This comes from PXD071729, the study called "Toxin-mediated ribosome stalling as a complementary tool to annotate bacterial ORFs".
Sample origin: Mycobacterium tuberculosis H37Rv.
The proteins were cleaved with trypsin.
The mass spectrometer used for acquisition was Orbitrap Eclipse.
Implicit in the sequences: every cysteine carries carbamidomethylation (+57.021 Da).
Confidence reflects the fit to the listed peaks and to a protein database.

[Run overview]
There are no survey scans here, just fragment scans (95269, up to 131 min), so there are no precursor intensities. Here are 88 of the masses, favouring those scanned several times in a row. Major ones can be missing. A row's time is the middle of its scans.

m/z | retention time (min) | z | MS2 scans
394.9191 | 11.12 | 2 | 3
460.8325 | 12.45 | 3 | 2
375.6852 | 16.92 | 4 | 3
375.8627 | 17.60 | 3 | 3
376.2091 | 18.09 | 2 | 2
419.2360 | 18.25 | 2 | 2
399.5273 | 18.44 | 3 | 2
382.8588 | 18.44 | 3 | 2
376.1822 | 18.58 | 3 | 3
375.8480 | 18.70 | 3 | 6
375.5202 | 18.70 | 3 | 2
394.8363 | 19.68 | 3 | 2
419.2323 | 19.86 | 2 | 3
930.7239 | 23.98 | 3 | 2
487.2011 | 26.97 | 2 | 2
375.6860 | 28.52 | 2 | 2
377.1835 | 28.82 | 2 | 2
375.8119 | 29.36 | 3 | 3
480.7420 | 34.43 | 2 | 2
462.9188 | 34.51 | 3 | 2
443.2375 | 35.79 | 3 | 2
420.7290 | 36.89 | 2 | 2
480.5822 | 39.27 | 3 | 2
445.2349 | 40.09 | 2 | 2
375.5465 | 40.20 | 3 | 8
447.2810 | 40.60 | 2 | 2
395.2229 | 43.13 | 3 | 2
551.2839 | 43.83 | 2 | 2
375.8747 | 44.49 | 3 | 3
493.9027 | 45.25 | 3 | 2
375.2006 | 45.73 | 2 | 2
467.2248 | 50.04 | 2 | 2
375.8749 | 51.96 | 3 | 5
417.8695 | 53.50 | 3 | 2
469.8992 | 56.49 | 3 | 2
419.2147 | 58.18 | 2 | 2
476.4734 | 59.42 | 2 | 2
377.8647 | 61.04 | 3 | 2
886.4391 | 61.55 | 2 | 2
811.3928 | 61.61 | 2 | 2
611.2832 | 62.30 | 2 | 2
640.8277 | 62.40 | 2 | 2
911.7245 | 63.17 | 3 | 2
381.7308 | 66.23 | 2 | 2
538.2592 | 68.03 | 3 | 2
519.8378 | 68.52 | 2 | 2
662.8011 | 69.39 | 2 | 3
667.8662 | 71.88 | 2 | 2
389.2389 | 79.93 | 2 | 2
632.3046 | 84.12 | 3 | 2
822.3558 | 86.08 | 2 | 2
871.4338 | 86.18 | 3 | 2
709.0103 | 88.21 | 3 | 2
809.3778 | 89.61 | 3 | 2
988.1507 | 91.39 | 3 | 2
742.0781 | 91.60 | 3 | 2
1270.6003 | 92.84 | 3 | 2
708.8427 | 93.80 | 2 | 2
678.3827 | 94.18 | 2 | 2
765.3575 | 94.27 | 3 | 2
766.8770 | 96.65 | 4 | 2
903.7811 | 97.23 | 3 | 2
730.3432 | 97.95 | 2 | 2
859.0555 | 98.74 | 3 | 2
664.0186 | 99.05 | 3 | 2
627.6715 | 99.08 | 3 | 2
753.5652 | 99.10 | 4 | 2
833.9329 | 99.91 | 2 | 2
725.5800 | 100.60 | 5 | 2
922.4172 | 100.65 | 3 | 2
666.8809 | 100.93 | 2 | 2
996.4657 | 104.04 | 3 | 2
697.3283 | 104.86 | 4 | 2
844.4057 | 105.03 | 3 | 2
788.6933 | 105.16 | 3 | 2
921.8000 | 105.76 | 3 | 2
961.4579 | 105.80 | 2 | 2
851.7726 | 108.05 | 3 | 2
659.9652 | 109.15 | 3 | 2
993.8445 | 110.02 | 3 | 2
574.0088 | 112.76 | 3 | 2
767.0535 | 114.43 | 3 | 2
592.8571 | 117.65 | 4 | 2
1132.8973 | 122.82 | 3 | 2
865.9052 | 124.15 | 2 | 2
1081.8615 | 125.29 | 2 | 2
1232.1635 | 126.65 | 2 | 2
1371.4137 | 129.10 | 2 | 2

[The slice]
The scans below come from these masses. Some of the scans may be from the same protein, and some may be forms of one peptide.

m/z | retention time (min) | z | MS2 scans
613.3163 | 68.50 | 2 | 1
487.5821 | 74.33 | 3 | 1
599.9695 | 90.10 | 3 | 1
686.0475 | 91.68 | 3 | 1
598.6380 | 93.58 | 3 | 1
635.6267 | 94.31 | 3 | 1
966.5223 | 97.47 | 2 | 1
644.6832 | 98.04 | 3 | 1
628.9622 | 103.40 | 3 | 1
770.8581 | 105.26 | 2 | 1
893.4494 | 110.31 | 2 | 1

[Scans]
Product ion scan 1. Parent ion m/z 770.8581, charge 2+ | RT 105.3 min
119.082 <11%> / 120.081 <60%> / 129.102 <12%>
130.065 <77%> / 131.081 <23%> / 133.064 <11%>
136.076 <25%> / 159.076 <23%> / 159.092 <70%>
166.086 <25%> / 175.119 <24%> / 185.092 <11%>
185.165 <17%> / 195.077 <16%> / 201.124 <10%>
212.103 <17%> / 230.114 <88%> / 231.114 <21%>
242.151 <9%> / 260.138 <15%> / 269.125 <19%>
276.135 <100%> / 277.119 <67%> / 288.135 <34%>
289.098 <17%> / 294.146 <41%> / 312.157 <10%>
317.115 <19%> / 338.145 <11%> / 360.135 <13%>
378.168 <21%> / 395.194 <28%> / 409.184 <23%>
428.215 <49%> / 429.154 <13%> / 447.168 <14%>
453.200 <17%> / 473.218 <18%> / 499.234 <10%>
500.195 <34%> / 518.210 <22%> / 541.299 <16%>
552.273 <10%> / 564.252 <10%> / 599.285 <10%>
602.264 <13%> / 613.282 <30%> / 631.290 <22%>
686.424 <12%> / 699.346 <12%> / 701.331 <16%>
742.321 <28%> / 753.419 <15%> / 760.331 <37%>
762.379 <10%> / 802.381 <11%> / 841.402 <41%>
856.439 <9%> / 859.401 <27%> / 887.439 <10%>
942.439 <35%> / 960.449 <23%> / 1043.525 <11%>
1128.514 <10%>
Assigned peaks: 166.086: y1, 294.146: y2, 395.194: y3, 159.076: b2, 230.114: b3, 447.168: b5, 518.210: b6, 631.290: b7, 760.331: b8, 859.401: b9, 960.449: b10, 276.135: y2-H2O, 277.119: y2-NH3, 378.168: y3-NH3, 564.252: y4-NH3, 212.103: b3-H2O, 269.125: b4-H2O, 429.154: b5-H2O, 500.195: b6-H2O, 613.282: b7-H2O, 742.321: b8-H2O, 942.439: b10-H2O, 1128.514: b11-H2O, 131.081: a2, 201.124: internal VT, 260.138: internal TW-CO, 288.135: internal TW, 289.098: internal AGC, 360.135: internal AAGC, 120.081: imm F, 159.092: imm W
Top hit: SAAGCALEVTWTQF
Assignment confidence: confident
Other possibilities: none
From: Acyl-AMP synthetase (fadD31, I6Y7V6)

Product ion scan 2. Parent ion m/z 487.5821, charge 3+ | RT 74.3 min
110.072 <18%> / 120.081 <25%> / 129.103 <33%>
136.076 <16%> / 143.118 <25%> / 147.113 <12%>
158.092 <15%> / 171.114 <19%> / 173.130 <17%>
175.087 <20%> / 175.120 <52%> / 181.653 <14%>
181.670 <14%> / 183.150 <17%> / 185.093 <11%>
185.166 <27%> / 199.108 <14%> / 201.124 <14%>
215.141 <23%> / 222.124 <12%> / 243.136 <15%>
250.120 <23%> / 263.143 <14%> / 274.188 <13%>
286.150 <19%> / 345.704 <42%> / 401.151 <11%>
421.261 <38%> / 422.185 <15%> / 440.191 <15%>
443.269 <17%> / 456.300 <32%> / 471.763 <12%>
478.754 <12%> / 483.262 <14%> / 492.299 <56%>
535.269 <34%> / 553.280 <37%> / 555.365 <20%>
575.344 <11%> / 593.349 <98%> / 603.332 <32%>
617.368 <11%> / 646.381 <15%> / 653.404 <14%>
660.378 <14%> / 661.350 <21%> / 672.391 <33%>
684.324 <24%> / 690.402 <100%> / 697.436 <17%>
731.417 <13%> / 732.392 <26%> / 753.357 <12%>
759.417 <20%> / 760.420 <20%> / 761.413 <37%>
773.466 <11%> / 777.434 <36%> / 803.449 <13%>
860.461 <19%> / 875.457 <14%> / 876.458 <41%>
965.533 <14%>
Assigned peaks: 175.120: y1, 274.188: y2, 421.261: y3, 492.299: y4, 593.349: y5, 690.402: y6, 345.704: y6^2, 777.434: y7, 440.191: b5, 553.280: b6, 684.324: b7, 158.092: y1-NH3, 575.344: y5-H2O, 672.391: y6-H2O, 759.417: y7-H2O, 422.185: b5-H2O, 535.269: b6-H2O, 171.114: internal PT-CO, 185.093: internal SP, 199.108: internal PT, 215.141: internal TL, 110.072: imm H, 120.081: imm F
Top hit: GGHSTLMSPTAFVR
Assignment confidence: confident
Other possibilities: none
From: Acyl-AMP synthetase (fadD31, I6Y7V6)

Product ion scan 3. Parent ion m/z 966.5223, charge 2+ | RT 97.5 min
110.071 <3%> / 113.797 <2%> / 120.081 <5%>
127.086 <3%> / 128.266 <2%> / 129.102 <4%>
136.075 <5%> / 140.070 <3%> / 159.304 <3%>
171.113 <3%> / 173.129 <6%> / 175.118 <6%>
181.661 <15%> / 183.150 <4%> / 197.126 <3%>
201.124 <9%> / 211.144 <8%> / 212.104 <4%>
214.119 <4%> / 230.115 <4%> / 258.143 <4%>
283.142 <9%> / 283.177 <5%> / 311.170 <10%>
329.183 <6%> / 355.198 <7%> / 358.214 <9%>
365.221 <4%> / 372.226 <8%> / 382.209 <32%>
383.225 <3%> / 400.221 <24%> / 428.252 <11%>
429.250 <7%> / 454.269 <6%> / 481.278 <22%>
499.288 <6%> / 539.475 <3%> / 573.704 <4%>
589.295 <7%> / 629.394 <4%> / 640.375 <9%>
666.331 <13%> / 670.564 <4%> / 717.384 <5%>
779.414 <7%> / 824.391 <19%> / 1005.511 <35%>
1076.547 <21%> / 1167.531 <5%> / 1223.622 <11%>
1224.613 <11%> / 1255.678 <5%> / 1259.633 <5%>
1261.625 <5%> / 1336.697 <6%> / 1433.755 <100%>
Assigned peaks: 175.118: y1, 666.331: y6, 779.414: y7, 1005.511: y9, 1076.547: y10, 1223.622: y11, 1336.697: y12, 1433.755: y13, 717.384: y13^2, 230.115: b3, 329.183: b4, 400.221: b5, 499.288: b6, 212.104: b3-H2O, 311.170: b4-H2O, 382.209: b5-H2O, 481.278: b6-H2O, 372.226: a5, 171.113: internal VA, 173.129: internal TV-CO, 183.150: internal PL-CO, 201.124: internal TV, 211.144: internal PL, 258.143: internal GTV, 358.214: internal PLF, 429.250: internal PLFA, 110.071: imm H, 120.081: imm F
Top hit: AGTVAVPLFAPELPGHAER
Assignment confidence: confident
Other possibilities: none
From: Acyl-AMP synthetase (fadD31, I6Y7V6)

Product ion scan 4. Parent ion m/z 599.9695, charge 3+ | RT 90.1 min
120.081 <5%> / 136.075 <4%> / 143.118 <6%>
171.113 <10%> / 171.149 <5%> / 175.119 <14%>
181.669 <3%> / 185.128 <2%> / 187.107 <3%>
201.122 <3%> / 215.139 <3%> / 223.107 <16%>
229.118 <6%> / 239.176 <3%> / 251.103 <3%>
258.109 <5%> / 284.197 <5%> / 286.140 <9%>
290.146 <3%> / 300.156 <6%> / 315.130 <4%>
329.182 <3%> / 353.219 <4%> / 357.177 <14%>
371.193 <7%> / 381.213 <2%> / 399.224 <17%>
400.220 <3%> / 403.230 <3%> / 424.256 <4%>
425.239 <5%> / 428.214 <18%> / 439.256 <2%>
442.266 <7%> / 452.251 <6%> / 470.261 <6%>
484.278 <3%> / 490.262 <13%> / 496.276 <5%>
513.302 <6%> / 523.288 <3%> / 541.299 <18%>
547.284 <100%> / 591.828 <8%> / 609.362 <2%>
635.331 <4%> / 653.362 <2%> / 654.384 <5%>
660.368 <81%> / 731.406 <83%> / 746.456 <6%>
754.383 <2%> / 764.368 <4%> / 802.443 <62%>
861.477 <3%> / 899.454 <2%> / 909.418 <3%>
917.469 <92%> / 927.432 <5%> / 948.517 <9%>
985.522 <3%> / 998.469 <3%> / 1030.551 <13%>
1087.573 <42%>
Assigned peaks: 175.119: y1, 635.331: y5, 764.368: y6, 927.432: y7, 998.469: y8, 442.266: b5, 653.362: b7, 909.418: y7-H2O, 353.219: b4-H2O, 424.256: b5-H2O, 171.149: a2, 899.454: prec^2, 120.081: imm F, 136.075: imm Y
Top hit: VVTAAPNFAYEW(+3.99)AAQR
Assignment confidence: unlikely
Other possibilities: none
From: Acyl-AMP synthetase (fadD31, I6Y7V6), if the peptide is right

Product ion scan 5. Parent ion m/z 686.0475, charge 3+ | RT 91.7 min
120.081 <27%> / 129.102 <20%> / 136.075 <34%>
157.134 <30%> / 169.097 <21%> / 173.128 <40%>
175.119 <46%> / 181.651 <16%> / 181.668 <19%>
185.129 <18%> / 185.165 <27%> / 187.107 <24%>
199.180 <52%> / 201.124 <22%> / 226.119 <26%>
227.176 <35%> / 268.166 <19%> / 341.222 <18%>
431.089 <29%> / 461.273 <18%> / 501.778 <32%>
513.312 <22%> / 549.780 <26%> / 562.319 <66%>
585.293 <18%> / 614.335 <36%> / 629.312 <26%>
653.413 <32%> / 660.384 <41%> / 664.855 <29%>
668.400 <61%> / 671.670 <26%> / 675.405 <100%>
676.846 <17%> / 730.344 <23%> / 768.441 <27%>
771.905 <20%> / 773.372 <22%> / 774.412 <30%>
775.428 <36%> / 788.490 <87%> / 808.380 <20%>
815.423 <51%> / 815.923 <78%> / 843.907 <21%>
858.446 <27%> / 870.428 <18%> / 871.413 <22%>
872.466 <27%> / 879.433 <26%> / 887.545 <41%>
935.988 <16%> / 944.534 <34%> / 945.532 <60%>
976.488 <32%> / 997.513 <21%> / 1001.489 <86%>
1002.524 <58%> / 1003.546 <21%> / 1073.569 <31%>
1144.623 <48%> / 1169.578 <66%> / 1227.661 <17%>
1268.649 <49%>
Assigned peaks: 461.273: y5, 562.319: y6, 675.405: y7, 788.490: y8, 1001.489: b9, 549.780: b10^2, 1169.578: b11, 585.293: b11^2, 1268.649: b12, 129.102: y1-H2O, 201.124: a2, 268.166: internal PAV
Top hit: LDTALRDSEPAVILTTAAAK
Assignment confidence: probable
Other possibilities: none
From: Acyl-AMP synthetase (fadD31, I6Y7V6)

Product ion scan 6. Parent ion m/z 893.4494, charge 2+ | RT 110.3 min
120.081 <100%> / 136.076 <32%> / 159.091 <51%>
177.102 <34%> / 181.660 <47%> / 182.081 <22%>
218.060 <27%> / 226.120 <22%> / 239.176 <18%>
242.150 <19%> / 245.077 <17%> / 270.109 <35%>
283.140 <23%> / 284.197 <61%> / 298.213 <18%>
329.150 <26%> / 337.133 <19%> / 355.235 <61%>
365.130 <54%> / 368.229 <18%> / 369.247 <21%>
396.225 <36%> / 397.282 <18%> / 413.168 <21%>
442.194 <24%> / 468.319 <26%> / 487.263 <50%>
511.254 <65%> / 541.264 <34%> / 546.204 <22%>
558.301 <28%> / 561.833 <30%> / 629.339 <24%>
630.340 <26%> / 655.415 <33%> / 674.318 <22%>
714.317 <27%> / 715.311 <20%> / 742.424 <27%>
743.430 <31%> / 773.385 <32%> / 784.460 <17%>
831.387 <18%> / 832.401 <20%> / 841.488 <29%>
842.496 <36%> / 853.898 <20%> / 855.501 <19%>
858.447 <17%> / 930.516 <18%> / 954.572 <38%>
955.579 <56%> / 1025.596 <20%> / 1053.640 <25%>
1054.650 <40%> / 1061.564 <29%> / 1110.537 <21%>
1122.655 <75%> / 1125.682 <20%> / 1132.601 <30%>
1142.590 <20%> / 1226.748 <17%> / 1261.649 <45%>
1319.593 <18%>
Assigned peaks: 182.081: y1, 329.150: y2, 546.204: y4, 284.197: b3, 397.282: b4, 468.319: b5, 120.081: imm F, 136.076: imm Y
Top hit: VAILAPQGIDYVCGFY
Assignment confidence: probable
Other possibilities: none
From: Acyl-AMP synthetase (fadD31, I6Y7V6)

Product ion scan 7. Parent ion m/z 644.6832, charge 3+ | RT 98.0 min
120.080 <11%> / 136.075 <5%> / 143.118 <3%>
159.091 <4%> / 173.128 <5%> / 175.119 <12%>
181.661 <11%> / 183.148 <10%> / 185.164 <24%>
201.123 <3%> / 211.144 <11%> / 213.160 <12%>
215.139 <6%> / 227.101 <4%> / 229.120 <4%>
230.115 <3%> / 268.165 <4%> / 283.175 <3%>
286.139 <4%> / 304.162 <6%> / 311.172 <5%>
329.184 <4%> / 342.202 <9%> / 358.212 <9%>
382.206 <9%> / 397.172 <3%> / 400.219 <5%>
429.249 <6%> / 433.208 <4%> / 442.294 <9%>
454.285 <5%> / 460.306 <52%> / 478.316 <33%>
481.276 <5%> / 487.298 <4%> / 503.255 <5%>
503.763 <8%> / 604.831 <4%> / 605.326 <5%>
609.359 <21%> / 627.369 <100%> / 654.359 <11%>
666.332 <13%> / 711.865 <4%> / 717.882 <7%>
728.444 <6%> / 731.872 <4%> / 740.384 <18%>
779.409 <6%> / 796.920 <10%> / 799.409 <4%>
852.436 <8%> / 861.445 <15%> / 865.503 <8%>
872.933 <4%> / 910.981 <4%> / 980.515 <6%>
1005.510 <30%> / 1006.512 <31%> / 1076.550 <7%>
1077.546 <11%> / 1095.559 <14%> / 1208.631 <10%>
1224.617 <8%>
Same neutral mass as scan 3, at another charge. Shared peaks include scan 3's b3, b4, b5, y1, y6, y7, y9 and y10.
Assigned peaks: 175.119: y1, 304.162: y2, 666.332: y6, 779.409: y7, 1005.510: y9, 503.255: y9^2, 1076.550: y10, 230.115: b3, 329.184: b4, 400.219: b5, 311.172: b4-H2O, 382.206: b5-H2O, 481.276: b6-H2O, 120.080: imm F, 1006.512: y9 13C
Top hit: AGTVAVPLFAPELPGHAER
Assignment confidence: confident
Other possibilities: none
From: Acyl-AMP synthetase (fadD31, I6Y7V6)

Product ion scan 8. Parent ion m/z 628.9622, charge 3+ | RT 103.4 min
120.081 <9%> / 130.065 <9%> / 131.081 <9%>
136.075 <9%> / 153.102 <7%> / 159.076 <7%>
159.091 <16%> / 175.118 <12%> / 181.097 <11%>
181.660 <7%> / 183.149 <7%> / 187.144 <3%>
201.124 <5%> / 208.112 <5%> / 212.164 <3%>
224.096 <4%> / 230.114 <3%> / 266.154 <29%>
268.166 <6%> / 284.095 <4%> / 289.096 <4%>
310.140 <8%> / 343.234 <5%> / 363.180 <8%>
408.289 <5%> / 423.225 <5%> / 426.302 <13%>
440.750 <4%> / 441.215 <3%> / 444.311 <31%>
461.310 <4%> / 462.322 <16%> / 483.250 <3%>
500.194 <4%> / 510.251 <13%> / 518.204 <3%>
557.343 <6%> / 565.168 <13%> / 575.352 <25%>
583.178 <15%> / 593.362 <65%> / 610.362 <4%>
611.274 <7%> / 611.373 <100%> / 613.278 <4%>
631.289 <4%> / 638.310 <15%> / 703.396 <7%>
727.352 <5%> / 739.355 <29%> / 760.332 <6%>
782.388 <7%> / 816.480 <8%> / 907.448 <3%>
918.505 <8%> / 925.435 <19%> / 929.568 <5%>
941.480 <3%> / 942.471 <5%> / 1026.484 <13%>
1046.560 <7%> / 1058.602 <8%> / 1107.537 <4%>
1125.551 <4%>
Relative to scan 1, the neutral mass is about 344.16 Da heavier. Recurring here: that scan's b2, b3, b6, b7 and b8. Moved by the same mass: scan 1's y1 to 510.251 (y4 here), y2 to 638.310 (y5 here), y3 to 739.355 (y6 here).
Assigned peaks: 175.118: y1, 363.180: y3, 510.251: y4, 638.310: y5, 739.355: y6, 925.435: y7, 1026.484: y8, 1125.551: y9, 159.076: b2, 230.114: b3, 518.204: b6, 631.289: b7, 760.332: b8, 1107.537: y9-H2O, 500.194: b6-H2O, 613.278: b7-H2O, 131.081: a2, 289.096: internal AGC, 120.081: imm F, 159.091: imm W
Top hit: SAAGCALEVTWTQFGMR
Assignment confidence: confident
Other possibilities: none
From: Acyl-AMP synthetase (fadD31, I6Y7V6)

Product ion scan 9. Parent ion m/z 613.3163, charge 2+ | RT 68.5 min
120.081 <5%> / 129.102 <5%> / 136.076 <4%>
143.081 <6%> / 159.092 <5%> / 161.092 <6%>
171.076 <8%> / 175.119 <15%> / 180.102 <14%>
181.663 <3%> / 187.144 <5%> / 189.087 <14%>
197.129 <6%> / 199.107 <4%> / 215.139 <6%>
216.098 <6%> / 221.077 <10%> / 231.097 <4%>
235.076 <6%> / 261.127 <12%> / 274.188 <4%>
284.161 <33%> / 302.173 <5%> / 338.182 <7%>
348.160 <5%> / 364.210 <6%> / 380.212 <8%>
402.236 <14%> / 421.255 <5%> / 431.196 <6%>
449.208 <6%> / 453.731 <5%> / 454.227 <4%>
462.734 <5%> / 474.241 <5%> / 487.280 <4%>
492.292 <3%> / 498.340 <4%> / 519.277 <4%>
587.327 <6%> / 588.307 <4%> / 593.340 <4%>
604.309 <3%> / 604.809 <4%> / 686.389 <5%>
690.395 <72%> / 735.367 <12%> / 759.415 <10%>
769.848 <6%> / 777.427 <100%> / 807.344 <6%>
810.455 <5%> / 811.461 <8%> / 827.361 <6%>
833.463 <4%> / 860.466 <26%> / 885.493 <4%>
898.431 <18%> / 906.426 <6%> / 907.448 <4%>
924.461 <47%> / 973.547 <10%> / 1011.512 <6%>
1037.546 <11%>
Relative to scan 2, this peptide measures about 235.11 Da lighter. The peaks in common include that scan's y1, y2, y3, y4, y5, y6 and y7. Shifted by that mass: that scan's b7 to 449.208 (b4 here).
Assigned peaks: 175.119: y1, 274.188: y2, 421.255: y3, 492.292: y4, 593.340: y5, 690.395: y6, 777.427: y7, 924.461: y8, 462.734: y8^2, 1037.546: y9, 519.277: y9^2, 189.087: b2, 302.173: b3, 449.208: b4, 759.415: y7-H2O, 380.212: y7-H2O^2, 860.466: y8-CH4SO, 453.731: y8-H2O^2, 454.227: y8-NH3^2, 973.547: y9-CH4SO, 487.280: y9-CH4SO^2, 171.076: b2-H2O, 284.161: b3-H2O, 431.196: b4-H2O, 161.092: a2, 604.309: prec-H2O^2, 604.809: prec-NH3^2, 187.144: internal TL-CO, 197.129: internal TL-H2O, 199.107: internal PT, 215.139: internal TL, 235.076: internal M(+15.99)S, 261.127: internal LM(+15.99), 348.160: internal LM(+15.99)S, 120.081: imm F
Top hit: STLM(+15.99)SPTAFVR
Assignment confidence: confident
Other possibilities: none
From: Acyl-AMP synthetase (fadD31, I6Y7V6)

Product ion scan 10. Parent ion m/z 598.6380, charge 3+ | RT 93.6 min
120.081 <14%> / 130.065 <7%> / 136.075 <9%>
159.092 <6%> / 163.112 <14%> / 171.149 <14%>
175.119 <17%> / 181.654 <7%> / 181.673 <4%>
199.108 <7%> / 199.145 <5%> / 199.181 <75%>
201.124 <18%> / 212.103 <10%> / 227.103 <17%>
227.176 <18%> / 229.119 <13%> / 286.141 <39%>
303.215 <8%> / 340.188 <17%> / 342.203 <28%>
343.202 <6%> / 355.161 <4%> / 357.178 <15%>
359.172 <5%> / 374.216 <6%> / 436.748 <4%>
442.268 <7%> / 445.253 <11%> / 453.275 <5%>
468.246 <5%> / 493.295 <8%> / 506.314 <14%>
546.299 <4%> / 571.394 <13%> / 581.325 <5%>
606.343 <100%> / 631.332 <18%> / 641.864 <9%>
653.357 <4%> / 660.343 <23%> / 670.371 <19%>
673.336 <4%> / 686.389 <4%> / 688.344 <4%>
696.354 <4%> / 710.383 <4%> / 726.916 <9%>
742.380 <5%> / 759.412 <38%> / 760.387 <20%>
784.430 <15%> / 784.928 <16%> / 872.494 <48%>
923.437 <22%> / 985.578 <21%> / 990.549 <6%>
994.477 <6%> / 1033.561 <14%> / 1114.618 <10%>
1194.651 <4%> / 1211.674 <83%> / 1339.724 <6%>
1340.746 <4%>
Assigned peaks: 175.119: y1, 374.216: y3, 445.253: y4, 631.332: y5, 923.437: y7, 994.477: y8, 199.145: b2, 442.268: b5, 171.149: a2, 120.081: imm F, 136.075: imm Y, 159.092: imm W
Top hit: VVTAAPNFAYEWAAQR
Assignment confidence: confident
Other possibilities: none
From: Acyl-AMP synthetase (fadD31, I6Y7V6)
Looks chimeric with: LIDLGAPEIIVNNEKR [z=3] - 227.176: b2, 303.215: y2, 342.203: b3, 546.299: y4, 660.343: y5, 759.412: y6, 872.494: y7, 985.578: y8, 1114.618: y9, 1211.674: y10

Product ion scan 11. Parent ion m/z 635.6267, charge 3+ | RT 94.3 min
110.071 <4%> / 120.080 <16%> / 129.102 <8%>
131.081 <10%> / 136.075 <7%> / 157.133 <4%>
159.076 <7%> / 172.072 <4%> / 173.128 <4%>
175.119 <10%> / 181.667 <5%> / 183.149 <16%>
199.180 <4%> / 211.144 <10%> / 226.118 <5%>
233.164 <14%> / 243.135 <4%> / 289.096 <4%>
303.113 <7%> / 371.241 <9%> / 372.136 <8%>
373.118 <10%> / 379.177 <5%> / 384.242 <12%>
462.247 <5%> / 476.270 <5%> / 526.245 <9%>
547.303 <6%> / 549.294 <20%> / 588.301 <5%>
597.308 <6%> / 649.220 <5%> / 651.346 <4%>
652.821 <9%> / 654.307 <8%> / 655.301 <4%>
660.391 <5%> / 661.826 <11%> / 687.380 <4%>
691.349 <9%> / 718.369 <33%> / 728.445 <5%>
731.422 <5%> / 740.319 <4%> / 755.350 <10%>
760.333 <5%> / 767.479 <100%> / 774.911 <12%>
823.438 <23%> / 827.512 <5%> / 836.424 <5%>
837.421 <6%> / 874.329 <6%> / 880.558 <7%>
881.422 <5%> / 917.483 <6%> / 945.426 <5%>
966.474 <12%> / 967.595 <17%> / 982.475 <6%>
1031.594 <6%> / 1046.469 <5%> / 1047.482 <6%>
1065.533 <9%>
Assigned peaks: 175.119: y1, 379.177: y3, 526.245: y4, 654.307: y5, 755.350: y6, 945.426: y7, 1046.469: y8, 159.076: b2, 760.333: b8, 462.247: y4-CH4SO, 691.349: y6-CH4SO, 881.422: y7-CH4SO, 982.475: y8-CH4SO, 131.081: a2, 120.080: imm F
Top hit: SAAGCALEVTW(+3.99)TQFGM(+15.99)R
Assignment confidence: possible
Other possibilities: none
From: Acyl-AMP synthetase (fadD31, I6Y7V6), if the peptide is right

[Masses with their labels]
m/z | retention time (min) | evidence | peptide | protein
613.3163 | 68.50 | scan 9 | STLM(+15.99)SPTAFVR | fadD31
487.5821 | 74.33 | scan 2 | GGHSTLMSPTAFVR | fadD31
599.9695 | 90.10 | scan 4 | VVTAAPNFAYEW(+3.99)AAQR (only a guess) | fadD31, if the peptide is right
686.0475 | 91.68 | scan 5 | LDTALRDSEPAVILTTAAAK | fadD31
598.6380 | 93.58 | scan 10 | VVTAAPNFAYEWAAQR | fadD31
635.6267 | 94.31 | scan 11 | SAAGCALEVTW(+3.99)TQFGM(+15.99)R (only a guess) | fadD31, if the peptide is right
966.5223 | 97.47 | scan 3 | AGTVAVPLFAPELPGHAER | fadD31
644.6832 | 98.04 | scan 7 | AGTVAVPLFAPELPGHAER | fadD31
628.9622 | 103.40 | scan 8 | SAAGCALEVTWTQFGMR | fadD31
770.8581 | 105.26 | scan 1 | SAAGCALEVTWTQF | fadD31
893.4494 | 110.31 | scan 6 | VAILAPQGIDYVCGFY | fadD31

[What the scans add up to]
- Scans 1, 2, 3, 5, 6, 7, 8, 9 and 10: 8 peptides of Acyl-AMP synthetase (fadD31, I6Y7V6). These scans cover residues 61-77, 95-110, 115-153, 260-273 and 291-306 of its 620 residues. Scans 4 and 11 may belong here too.